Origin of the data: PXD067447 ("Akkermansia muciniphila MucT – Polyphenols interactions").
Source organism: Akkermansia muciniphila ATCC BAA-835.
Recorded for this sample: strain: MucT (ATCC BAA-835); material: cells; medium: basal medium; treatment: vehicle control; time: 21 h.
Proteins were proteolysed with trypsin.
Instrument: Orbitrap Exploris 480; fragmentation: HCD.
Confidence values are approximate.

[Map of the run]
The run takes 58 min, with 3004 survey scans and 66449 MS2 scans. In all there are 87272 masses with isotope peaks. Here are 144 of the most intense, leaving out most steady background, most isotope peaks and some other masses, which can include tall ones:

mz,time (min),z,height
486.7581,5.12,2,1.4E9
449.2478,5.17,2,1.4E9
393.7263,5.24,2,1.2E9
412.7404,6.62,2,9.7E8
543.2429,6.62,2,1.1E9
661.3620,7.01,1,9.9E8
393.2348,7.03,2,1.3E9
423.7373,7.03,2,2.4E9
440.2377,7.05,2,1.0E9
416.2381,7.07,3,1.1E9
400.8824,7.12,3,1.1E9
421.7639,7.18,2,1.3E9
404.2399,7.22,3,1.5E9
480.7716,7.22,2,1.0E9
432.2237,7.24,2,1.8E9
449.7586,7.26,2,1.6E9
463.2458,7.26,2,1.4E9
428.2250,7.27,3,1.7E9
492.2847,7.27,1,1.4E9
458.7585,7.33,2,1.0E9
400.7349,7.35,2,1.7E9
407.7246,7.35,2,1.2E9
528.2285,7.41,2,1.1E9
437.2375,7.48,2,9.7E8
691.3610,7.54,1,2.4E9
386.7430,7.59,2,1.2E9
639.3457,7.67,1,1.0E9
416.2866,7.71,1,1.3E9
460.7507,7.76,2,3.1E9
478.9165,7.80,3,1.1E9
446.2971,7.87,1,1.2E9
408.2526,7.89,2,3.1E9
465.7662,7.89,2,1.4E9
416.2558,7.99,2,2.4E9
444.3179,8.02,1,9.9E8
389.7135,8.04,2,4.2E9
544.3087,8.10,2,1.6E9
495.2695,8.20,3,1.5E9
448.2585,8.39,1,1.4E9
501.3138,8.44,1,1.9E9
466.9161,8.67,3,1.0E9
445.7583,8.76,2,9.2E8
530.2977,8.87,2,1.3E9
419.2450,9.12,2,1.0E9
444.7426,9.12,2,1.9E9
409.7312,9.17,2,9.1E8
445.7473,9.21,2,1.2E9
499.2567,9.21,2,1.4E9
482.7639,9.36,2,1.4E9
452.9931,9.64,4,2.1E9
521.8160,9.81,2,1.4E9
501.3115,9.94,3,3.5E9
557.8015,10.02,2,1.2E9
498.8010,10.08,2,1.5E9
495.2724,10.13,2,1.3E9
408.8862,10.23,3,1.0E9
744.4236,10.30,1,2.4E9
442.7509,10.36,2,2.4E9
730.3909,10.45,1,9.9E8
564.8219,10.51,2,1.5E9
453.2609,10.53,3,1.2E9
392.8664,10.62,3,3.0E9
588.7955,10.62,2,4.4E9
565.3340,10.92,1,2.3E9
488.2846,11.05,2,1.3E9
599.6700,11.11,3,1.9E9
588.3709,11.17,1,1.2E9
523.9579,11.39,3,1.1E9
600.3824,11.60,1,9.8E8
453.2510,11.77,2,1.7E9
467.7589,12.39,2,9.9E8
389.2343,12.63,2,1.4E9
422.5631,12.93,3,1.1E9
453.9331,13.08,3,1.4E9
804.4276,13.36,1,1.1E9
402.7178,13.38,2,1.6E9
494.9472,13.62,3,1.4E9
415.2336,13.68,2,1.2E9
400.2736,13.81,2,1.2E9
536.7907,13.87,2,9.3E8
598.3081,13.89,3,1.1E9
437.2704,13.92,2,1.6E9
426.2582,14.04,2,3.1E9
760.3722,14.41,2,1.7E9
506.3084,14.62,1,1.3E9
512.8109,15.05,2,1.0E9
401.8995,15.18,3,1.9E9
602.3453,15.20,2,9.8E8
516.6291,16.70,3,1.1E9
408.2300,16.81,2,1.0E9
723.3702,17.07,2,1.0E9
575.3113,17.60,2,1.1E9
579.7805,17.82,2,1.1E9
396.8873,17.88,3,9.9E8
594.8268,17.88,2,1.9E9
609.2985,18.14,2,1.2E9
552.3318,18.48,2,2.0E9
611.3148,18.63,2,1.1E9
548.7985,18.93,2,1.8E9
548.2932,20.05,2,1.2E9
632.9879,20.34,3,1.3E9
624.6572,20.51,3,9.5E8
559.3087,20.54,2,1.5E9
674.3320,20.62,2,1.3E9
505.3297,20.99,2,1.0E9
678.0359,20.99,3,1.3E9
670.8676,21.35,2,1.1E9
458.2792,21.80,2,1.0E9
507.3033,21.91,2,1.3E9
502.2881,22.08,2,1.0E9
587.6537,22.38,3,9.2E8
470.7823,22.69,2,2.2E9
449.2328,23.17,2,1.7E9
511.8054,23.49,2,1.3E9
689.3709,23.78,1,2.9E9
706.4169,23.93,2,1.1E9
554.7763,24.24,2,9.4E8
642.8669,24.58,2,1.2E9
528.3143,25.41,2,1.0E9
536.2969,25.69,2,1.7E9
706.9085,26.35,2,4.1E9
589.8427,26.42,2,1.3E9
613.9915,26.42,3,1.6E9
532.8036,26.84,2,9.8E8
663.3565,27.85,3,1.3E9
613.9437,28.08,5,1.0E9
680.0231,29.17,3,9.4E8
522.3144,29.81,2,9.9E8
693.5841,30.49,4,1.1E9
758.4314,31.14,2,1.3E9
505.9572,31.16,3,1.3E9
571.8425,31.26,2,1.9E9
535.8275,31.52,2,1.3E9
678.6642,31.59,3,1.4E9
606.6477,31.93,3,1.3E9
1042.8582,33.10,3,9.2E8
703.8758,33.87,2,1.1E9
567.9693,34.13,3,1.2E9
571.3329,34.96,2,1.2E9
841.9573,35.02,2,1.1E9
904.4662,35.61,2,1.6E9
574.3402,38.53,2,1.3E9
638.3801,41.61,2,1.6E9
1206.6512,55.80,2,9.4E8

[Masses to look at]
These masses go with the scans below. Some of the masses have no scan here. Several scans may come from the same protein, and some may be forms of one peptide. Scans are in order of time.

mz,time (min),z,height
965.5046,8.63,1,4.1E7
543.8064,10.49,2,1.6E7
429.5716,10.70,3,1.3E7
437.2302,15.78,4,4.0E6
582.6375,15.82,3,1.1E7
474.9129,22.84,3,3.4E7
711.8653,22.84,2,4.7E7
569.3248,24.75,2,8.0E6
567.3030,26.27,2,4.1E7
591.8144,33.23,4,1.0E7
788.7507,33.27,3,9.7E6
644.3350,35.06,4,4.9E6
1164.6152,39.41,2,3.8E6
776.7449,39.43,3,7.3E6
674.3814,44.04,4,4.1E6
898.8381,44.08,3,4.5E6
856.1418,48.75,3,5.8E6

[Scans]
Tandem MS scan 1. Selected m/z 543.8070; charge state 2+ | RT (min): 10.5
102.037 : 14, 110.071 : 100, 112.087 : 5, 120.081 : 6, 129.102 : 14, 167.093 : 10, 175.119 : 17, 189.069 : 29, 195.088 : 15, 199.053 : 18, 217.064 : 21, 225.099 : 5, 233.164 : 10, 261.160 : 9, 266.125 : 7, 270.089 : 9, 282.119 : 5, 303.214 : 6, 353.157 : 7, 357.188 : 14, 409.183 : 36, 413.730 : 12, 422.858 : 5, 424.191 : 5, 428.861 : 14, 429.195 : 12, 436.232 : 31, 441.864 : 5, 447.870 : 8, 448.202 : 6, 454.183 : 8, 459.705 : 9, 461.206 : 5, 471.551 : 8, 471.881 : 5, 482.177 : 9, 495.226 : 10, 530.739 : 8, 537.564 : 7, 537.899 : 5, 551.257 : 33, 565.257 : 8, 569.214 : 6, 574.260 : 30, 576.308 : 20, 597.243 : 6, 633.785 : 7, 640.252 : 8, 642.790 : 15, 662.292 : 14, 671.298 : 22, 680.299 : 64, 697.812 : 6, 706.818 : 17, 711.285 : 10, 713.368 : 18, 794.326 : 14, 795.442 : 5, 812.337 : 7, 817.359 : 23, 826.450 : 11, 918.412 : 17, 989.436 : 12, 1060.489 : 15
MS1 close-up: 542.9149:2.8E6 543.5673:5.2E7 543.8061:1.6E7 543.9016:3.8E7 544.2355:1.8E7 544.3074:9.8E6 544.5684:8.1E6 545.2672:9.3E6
Top candidate: FLLHGSEKR (99%)
Labelled peaks:
110.071	immonium H
112.087	immonium R-NH3
120.081	immonium F
175.119	y1+
233.164	a2+
261.160	b2+
282.119	int(HGS)
303.214	y2+
357.188	y6++
413.730	y7++
576.308	y5+
713.368	y6+
826.450	y7+

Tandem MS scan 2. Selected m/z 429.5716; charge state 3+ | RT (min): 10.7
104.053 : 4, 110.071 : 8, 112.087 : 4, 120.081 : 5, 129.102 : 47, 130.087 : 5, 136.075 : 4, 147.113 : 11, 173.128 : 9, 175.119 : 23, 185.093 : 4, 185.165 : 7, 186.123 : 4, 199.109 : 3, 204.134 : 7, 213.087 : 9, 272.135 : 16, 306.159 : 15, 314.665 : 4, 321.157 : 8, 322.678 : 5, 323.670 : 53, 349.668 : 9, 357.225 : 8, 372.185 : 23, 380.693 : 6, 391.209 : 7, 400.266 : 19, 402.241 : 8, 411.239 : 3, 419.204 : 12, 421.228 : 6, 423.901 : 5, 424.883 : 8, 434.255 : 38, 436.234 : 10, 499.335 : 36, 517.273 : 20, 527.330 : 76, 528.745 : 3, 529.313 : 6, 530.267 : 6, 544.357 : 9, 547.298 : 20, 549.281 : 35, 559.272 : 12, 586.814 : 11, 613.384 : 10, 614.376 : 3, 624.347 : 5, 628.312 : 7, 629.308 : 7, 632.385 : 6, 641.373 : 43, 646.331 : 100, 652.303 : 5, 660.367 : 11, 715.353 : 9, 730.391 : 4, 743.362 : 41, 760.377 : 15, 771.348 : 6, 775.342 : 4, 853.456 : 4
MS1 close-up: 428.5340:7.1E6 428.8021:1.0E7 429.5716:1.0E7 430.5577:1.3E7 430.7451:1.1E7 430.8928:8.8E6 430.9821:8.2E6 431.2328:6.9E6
Top candidate: RLSAVNPDKMR (99%)
Labelled peaks:
104.053	immonium M
112.087	immonium R-NH3
175.119	y1+
185.093	int(PD-CO)
213.087	int(PD)
306.159	y2+
314.665	y5-H2O++
323.670	y5++
357.225	b3+
372.185	int(SAVN)
380.693	y6++
411.239	b4-NH3+
434.255	y3+
499.335	a5+
527.330	b5+
549.281	y4+
624.347	b6-NH3+
629.308	y5-NH3+
641.373	b6+
646.331	y5+
760.377	y6+
853.456	b8+

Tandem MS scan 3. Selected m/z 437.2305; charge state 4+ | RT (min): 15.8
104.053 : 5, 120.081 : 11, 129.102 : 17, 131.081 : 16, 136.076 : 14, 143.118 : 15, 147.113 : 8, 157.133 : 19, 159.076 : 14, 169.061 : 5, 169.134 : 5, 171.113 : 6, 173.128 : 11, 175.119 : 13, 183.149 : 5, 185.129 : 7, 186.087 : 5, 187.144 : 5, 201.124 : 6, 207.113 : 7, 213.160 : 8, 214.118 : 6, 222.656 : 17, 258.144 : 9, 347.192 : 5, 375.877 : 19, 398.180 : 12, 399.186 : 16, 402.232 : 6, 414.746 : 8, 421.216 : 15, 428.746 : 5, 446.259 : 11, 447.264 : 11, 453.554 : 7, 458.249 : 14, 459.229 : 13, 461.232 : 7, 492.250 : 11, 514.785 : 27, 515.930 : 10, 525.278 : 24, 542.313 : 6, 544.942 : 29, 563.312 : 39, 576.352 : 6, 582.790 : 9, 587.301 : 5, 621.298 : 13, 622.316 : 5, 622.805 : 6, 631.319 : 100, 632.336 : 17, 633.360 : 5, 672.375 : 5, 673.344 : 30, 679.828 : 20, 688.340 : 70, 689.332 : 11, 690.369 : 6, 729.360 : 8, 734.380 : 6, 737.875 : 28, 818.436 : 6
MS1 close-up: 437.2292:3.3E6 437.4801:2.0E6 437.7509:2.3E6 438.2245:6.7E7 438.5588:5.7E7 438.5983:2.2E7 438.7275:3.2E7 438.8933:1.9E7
Top candidate: LSAVNPDKMRGEVSSR (99%)
Labelled peaks:
104.053	immonium M
131.081	int(SA-CO)
143.118	int(AV-CO)
159.076	int(SA)
171.113	int(AV)
173.128	a2+
175.119	y1+
201.124	b2+
214.118	int(VN)
258.144	int(SAV)
421.216	y11+++
459.229	y12+++
461.232	y8++
492.250	y13+++
515.930	y14+++
525.278	y9++
544.942	y15+++
582.790	y10++
622.316	y11-H2O++
622.805	y11-NH3++
631.319	y11++
679.828	y12-NH3++
688.340	y12++
729.360	y13-NH3++
737.875	y13++

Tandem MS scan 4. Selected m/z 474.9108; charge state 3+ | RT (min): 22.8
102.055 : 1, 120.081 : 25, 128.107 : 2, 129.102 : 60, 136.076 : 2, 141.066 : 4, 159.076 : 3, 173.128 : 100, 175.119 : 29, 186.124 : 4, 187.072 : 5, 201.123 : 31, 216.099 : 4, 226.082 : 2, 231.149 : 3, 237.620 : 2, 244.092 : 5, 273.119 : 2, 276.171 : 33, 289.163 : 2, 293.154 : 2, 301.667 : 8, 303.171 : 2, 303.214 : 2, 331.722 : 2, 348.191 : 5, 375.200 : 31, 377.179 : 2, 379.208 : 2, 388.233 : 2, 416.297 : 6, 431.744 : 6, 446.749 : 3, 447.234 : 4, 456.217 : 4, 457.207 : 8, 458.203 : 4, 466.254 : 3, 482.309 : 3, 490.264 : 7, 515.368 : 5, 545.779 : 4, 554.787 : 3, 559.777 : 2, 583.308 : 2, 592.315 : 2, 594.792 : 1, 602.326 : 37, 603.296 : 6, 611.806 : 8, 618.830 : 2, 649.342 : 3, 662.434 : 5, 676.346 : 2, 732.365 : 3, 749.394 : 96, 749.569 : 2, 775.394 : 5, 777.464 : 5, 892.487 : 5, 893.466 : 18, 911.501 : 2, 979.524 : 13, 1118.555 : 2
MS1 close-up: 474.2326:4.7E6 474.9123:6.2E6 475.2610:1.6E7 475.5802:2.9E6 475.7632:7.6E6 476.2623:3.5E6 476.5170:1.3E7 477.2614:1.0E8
Top candidate: SLNESDDFVLKR (99%)
Labelled peaks:
102.055	immonium E
120.081	immonium F
173.128	a2+
175.119	y1+
201.123	b2+
303.214	y2+
331.722	y5++
416.297	y3+
446.749	y7++
490.264	y8++
515.368	y4+
545.779	y9-H2O++
554.787	y9++
603.296	y10-NH3++
611.806	y10++
662.434	y5+
777.464	y6+
892.487	y7+
979.524	y8+

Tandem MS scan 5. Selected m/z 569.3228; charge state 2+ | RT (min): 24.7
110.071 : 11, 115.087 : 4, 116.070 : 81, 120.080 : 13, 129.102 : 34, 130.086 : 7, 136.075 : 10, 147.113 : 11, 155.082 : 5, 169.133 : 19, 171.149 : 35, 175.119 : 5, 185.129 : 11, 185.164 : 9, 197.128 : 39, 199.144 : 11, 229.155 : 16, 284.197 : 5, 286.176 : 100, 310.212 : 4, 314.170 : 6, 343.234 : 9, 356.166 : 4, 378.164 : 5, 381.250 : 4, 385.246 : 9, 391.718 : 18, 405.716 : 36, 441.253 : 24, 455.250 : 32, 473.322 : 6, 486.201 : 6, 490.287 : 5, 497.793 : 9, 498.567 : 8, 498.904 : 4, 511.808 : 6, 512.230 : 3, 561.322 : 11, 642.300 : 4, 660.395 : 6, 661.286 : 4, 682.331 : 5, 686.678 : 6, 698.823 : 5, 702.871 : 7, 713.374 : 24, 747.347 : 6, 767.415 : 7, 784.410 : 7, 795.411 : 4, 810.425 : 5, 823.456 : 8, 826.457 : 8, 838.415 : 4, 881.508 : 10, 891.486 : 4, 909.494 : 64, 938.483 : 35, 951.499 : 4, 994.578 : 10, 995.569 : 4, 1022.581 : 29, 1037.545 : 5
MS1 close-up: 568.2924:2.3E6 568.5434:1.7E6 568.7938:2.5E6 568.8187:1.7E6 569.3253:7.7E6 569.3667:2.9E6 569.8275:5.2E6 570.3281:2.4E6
Top candidate: VVDYVATELK with an M+1 precursor (90%)
Labelled peaks:
129.102	y1-H2O+
130.086	y1-NH3+
136.075	immonium Y
147.113	y1+
171.149	a2+
199.144	b2+
286.176	a3+
314.170	b3+
378.164	int(VDY)
490.287	y4+
561.322	y5+
660.395	y6+
823.456	y7+
938.483	y8+
1037.545	y9+

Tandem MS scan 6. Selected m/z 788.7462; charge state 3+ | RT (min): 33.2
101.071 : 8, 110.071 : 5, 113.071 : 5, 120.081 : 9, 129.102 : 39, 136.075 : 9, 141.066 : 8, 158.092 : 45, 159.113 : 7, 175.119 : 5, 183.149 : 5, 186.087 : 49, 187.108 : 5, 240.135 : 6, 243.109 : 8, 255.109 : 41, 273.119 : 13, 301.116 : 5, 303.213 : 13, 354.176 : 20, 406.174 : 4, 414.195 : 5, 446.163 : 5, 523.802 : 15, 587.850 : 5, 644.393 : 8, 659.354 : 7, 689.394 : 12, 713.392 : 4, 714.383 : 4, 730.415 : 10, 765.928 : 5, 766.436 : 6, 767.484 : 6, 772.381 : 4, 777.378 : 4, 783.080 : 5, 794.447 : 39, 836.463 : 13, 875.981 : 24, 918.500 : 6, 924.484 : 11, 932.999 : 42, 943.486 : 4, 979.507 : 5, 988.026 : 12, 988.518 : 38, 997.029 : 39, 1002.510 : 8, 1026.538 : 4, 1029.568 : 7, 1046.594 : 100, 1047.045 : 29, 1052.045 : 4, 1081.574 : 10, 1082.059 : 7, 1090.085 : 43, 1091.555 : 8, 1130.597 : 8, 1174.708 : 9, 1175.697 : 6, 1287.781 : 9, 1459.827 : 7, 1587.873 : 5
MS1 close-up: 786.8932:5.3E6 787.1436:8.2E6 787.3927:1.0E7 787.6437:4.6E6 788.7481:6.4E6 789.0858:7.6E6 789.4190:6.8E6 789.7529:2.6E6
Top candidate: NASVQNYGAGDLKPLFSAIDRK (99%)
Labelled peaks:
101.071	immonium Q
120.081	immonium F
129.102	y1-H2O+
136.075	immonium Y
158.092	a2+
159.113	int(SV-CO)
186.087	b2+
187.108	int(SV)
243.109	int(QN)
255.109	b3-H2O+
273.119	b3+
301.116	int(GAGD)
303.213	y2+
354.176	b4-H2O+
406.174	int(QNY)
523.802	y9++
587.850	y10++
644.393	y11++
689.394	y6+
730.415	y13++
765.928	y14++
766.436	y14++ M+1
783.080	prec-NH3+++
794.447	y15++
836.463	y7+
875.981	y16++
924.484	y17-NH3++
932.999	y17++
988.026	y18-H2O++
988.518	y18-NH3++
997.029	y18++
1029.568	y9-NH3+
1046.594	y9+
1081.574	y20-NH3++
1090.085	y20++
1287.781	y11+
1459.827	y13+
1587.873	y15+

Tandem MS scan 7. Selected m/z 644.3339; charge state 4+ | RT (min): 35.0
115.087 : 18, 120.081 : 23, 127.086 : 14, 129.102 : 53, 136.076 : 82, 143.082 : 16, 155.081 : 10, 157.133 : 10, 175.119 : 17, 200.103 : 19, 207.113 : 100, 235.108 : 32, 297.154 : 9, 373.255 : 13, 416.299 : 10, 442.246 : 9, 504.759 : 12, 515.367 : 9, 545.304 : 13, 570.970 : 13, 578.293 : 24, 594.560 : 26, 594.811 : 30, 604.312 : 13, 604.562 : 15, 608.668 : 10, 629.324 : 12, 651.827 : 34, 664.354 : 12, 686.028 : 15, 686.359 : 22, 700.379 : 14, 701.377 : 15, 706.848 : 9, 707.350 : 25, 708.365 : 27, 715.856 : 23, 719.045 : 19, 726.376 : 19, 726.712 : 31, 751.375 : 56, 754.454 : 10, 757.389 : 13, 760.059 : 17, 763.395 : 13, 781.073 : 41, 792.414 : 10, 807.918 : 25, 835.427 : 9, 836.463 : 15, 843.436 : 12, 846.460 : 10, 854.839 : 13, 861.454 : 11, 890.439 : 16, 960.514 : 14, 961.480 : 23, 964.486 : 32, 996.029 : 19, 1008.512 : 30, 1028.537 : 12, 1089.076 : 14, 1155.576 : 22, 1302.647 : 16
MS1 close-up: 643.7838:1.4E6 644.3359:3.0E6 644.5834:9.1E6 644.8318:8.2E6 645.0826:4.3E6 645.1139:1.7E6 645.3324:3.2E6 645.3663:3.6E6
Against scan 4, this peptide measures about 1151.60 Da heavier. Shared peaks include that scan's y1+, y3+ and y4+.
Top candidate: AAGPTGEADIIRSLNESDDFVLKR (90%)
Labelled peaks:
115.087	a2+
120.081	immonium F
143.082	b2+
175.119	y1+
200.103	b3+
297.154	b4+
416.299	y3+
515.367	y4+
594.560	y21++++
594.811	y21++++ M+1
664.354	y17+++
726.376	y19+++
726.712	y19+++ M+1
760.059	y20+++
792.414	y21+++
846.460	y14++
890.439	b18-H2O++
960.514	y16++
996.029	y17++
1089.076	y19++
Looks chimeric with: GNAAIAQFFGDKYGDVVR/3 at m/z 643.33, with y3+ 373.255, y5+ 545.304, y6+ 708.365, y7+ 836.463, y9+ 1008.512, y10+ 1155.576, y11+ 1302.647

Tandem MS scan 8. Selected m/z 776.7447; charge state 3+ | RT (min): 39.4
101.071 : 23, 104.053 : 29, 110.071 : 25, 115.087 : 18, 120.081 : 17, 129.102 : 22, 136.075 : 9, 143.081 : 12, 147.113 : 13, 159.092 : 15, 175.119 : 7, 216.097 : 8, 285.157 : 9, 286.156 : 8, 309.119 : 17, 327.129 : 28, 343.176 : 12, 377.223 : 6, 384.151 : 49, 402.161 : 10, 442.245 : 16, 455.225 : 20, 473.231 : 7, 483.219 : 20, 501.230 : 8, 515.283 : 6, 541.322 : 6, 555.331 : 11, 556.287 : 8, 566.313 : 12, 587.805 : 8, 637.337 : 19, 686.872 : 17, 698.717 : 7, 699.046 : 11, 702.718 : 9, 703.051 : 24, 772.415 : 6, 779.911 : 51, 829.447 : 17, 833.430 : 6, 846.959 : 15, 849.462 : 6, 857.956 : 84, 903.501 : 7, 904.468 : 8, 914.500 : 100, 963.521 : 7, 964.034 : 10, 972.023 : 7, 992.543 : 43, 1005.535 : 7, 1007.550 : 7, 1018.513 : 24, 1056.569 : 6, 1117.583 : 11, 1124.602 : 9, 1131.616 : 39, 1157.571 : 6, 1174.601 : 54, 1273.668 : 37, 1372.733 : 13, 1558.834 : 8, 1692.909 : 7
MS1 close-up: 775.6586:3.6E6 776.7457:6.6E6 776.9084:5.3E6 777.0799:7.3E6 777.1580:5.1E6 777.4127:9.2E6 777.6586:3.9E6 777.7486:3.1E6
Top candidate: ESQGVLGVWVVGVNAANRDMVK (99%)
Labelled peaks:
101.071	immonium Q
104.053	immonium M
115.087	int(AA-CO)
129.102	y1-H2O+
143.081	int(AA)
147.113	y1+
159.092	immonium W
216.097	int(SQ)
285.157	int(QGV)
286.156	int(VW)
327.129	b3-H2O+
343.176	int(GVW)
377.223	y3+
384.151	b4-H2O+
402.161	b4+
442.245	int(GVWV)
483.219	b5-H2O+
501.230	b5+
587.805	y11++
637.337	y12++
686.872	y13++
779.911	y14++
829.447	y15++
833.430	y7+
857.956	y16++
904.468	y8+
914.500	y17++
964.034	y18++
992.543	y19++
1018.513	y9+
1056.569	y20++
1117.583	y10+
1157.571	y11-NH3+
1174.601	y11+
1273.668	y12+
1372.733	y13+

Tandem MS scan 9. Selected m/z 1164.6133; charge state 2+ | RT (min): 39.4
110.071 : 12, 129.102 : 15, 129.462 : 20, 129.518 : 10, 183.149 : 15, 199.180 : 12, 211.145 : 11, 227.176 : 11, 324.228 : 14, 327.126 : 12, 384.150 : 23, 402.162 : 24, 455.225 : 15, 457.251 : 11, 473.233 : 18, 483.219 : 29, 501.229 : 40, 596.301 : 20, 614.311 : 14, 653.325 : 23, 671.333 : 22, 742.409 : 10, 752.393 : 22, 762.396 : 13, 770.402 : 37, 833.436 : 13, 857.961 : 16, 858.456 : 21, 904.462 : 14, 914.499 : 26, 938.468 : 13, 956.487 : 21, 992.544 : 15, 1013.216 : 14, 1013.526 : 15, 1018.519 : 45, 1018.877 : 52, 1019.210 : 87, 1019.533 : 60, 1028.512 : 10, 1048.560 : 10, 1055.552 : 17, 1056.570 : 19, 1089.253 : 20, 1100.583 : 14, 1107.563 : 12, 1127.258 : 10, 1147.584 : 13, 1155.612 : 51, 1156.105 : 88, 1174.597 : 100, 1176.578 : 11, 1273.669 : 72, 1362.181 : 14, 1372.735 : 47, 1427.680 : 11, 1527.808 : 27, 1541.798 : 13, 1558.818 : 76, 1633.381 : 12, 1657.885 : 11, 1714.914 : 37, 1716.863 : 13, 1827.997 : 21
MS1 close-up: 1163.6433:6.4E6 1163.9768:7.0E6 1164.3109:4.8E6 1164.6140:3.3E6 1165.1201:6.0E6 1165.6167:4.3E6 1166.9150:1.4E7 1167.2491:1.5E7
The same neutral mass as scan 8, at another charge and at about the same time. Shared peaks include that scan's y9+, y11+, y12+, y13+, y16++, y17++, y19++ and y20++.
Top candidate: ESQGVLGVWVVGVNAANRDMVK (99%)
Labelled peaks:
129.102	y1-H2O+
327.126	b3-H2O+
384.150	b4-H2O+
402.162	b4+
473.233	a5+
483.219	b5-H2O+
501.229	b5+
596.301	b6-H2O+
614.311	b6+
653.325	b7-H2O+
671.333	b7+
742.409	a8+
752.393	b8-H2O+
762.396	y6+
770.402	b8+
833.436	y7+
857.961	y16++
858.456	y16++ M+1
904.462	y8+
914.499	y17++
938.468	b9-H2O+
956.487	b9+
992.544	y19++
1018.519	y9+
1055.552	b10+
1056.570	y20++
1155.612	prec-H2O++
1156.105	prec-NH3++
1174.597	y11+
1273.669	y12+
1372.735	y13+
1541.798	y14-NH3+
1558.818	y14+
1657.885	y15+
1714.914	y16+
1827.997	y17+

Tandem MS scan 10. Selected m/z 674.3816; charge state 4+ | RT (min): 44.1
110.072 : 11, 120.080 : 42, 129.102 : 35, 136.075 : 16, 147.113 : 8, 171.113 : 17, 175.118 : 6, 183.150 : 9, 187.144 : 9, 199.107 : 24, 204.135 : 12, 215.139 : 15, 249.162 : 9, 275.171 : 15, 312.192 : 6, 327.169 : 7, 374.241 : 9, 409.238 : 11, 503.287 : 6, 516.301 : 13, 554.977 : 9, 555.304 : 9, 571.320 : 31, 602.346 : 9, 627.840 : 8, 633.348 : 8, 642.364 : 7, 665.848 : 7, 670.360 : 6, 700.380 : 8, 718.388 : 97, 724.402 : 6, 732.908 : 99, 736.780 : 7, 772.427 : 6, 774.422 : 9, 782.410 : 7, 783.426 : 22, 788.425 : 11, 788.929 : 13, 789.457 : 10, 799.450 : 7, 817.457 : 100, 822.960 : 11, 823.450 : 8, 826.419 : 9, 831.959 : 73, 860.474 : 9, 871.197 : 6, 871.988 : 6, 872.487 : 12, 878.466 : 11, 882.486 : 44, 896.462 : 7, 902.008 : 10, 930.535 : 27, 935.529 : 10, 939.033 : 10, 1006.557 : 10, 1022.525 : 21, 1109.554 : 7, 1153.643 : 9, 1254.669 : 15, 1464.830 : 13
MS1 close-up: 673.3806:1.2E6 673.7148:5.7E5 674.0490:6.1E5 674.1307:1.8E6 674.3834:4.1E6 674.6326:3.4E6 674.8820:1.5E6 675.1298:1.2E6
Top candidate: KGTGGGLFVITPTPITFKEFVEVAGK with an M+1 precursor (99%)
Labelled peaks:
120.080	immonium F
129.102	y1-H2O+
147.113	y1+
171.113	int(GL)
187.144	int(IT-CO)
199.107	int(TP)
204.135	y2+
215.139	int(IT)
275.171	y3+
312.192	int(ITP)
327.169	b4-NH3+
374.241	y4+
409.238	b9++
503.287	y5+
516.301	b11++
554.977	y15+++
571.320	b7+
602.346	y6+
627.840	y11++
700.380	b8-H2O+
718.388	b8+
724.402	y13-NH3++
732.908	y13++
774.422	y14-H2O++
783.426	y14++
789.457	a9+
799.450	b9-H2O+
817.457	b9+
822.960	y15-H2O++
823.450	y15-NH3++
831.959	y15++
878.466	y8+
882.486	y16++
930.535	b10+
939.033	y17++
1006.557	y9+
1153.643	y10+
1254.669	y11+
1464.830	y13+

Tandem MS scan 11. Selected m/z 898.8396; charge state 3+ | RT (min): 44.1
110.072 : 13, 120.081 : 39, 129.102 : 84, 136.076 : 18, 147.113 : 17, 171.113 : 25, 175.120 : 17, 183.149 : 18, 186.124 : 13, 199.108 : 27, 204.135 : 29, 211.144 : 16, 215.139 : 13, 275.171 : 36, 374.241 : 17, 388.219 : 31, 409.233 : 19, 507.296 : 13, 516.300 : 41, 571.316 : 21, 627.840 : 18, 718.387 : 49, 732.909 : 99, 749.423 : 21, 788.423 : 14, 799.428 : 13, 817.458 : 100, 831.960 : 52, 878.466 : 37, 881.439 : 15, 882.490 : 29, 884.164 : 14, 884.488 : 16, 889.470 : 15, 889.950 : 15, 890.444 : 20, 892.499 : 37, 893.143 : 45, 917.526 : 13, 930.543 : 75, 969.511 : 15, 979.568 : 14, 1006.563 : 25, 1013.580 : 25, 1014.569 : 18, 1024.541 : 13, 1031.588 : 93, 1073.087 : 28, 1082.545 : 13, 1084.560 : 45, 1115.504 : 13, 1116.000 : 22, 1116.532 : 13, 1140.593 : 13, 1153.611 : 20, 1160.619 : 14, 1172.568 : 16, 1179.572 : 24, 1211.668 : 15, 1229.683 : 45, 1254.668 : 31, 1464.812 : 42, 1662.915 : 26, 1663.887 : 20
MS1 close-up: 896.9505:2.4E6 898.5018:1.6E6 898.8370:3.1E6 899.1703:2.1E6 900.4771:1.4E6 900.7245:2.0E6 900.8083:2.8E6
Top candidate: KGTGGGLFVITPTPITFKEFVEVAGK with an M+1 precursor (99%)
Labelled peaks:
120.081	immonium F
129.102	y1-H2O+
147.113	y1+
171.113	int(GL)
183.149	int(PI-CO)
186.124	b2+
199.108	int(TP)
204.135	y2+
211.144	int(PI)
215.139	int(IT)
275.171	y3+
374.241	y4+
409.233	b9++
507.296	b11-H2O++
516.300	b11++
571.316	b7+
627.840	y11++
718.387	b8+
732.909	y13++
749.423	y7+
817.458	b9+
831.960	y15++
878.466	y8+
882.490	y16++
892.499	prec-H2O+++
930.543	b10+
1006.563	y9+
1013.580	b11-H2O+
1014.569	b11-NH3+
1031.588	b11+
1211.668	b13-H2O+
1229.683	b13+
1254.668	y11+
1464.812	y13+
1662.915	y15+

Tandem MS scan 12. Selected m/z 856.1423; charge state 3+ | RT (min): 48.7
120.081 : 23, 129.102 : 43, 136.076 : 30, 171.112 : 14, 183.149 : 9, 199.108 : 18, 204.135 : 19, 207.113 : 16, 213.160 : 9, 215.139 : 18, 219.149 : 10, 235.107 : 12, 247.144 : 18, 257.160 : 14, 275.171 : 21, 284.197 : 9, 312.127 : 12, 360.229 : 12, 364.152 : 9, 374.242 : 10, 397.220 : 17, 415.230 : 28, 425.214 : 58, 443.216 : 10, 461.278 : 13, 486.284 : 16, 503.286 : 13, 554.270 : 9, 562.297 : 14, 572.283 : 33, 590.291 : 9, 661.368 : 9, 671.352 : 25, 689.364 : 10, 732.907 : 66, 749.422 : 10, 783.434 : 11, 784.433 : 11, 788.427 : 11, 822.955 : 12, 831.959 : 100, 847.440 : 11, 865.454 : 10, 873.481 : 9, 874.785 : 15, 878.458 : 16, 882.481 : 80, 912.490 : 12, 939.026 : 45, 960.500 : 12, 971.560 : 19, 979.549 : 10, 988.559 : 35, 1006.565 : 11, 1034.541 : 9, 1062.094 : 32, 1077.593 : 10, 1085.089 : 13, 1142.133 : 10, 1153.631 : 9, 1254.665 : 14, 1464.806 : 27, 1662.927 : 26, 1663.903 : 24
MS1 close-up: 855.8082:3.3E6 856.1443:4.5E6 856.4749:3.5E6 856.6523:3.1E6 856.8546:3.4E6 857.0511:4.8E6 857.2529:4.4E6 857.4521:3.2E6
Top candidate: GTGGGLFVITPTPITFKEFVEVAGK with an M+1 precursor (99%)
Labelled peaks:
120.081	immonium F
129.102	y1-H2O+
171.112	int(GL)
199.108	int(TP)
204.135	y2+
213.160	int(VI)
215.139	int(IT)
219.149	int(FV-CO)
247.144	int(FV)
257.160	y3-H2O+
275.171	y3+
312.127	b5-H2O+
360.229	int(LFV)
374.242	y4+
415.230	a6+
425.214	b6-H2O+
443.216	b6+
461.278	int(FVIT)
503.286	y5+
562.297	a7+
572.283	b7-H2O+
590.291	b7+
661.368	a8+
671.352	b8-H2O+
689.364	b8+
732.907	y13++
749.422	y7+
783.434	y14++
784.433	b9-H2O+
822.955	y15-H2O++
831.959	y15++
873.481	y16-H2O++
878.458	y8+
882.481	y16++
939.026	y17++
979.549	y18-H2O++
988.559	y18++
1006.565	y9+
1062.094	y19++
1153.631	y10+
1254.665	y11+
1464.806	y13+
1662.927	y15+

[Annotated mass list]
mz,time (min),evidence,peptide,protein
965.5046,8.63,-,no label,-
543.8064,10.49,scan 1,FLLHGSEKR,HEAT repeat domain-containing protein (B2UNE6)
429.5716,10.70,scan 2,RLSAVNPDKMR,HEAT repeat domain-containing protein (B2UNE6)
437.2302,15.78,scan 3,LSAVNPDKMRGEVSSR,HEAT repeat domain-containing protein (B2UNE6)
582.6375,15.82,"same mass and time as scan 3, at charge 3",LSAVNPDKMRGEVSSR,HEAT repeat domain-containing protein (B2UNE6)
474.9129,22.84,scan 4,SLNESDDFVLKR,HEAT repeat domain-containing protein (B2UNE6)
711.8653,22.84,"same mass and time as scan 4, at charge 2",SLNESDDFVLKR,HEAT repeat domain-containing protein (B2UNE6)
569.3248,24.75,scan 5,VVDYVATELK with an M+1 precursor,HEAT repeat domain-containing protein (B2UNE6)
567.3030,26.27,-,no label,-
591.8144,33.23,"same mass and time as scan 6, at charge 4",NASVQNYGAGDLKPLFSAIDRK,HEAT repeat domain-containing protein (B2UNE6)
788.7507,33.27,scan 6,NASVQNYGAGDLKPLFSAIDRK,HEAT repeat domain-containing protein (B2UNE6)
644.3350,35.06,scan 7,AAGPTGEADIIRSLNESDDFVLKR,HEAT repeat domain-containing protein (B2UNE6)
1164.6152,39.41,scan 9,ESQGVLGVWVVGVNAANRDMVK,HEAT repeat domain-containing protein (B2UNE6)
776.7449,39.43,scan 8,ESQGVLGVWVVGVNAANRDMVK,HEAT repeat domain-containing protein (B2UNE6)
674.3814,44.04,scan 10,KGTGGGLFVITPTPITFKEFVEVAGK with an M+1 precursor,HEAT repeat domain-containing protein (B2UNE6)
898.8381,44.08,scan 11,KGTGGGLFVITPTPITFKEFVEVAGK with an M+1 precursor,HEAT repeat domain-containing protein (B2UNE6)
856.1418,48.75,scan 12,GTGGGLFVITPTPITFKEFVEVAGK with an M+1 precursor,HEAT repeat domain-containing protein (B2UNE6)

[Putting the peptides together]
- Scans 1, 2, 3, 4, 5, 6, 7, 8, 9, 10, 11 and 12: 10 peptides of HEAT repeat domain-containing protein (Amuc_0420, B2UNE6). These scans cover residues 174-217, 236-261, 323-339, 376-385, 398-406 and 428-451 of its 505 residues.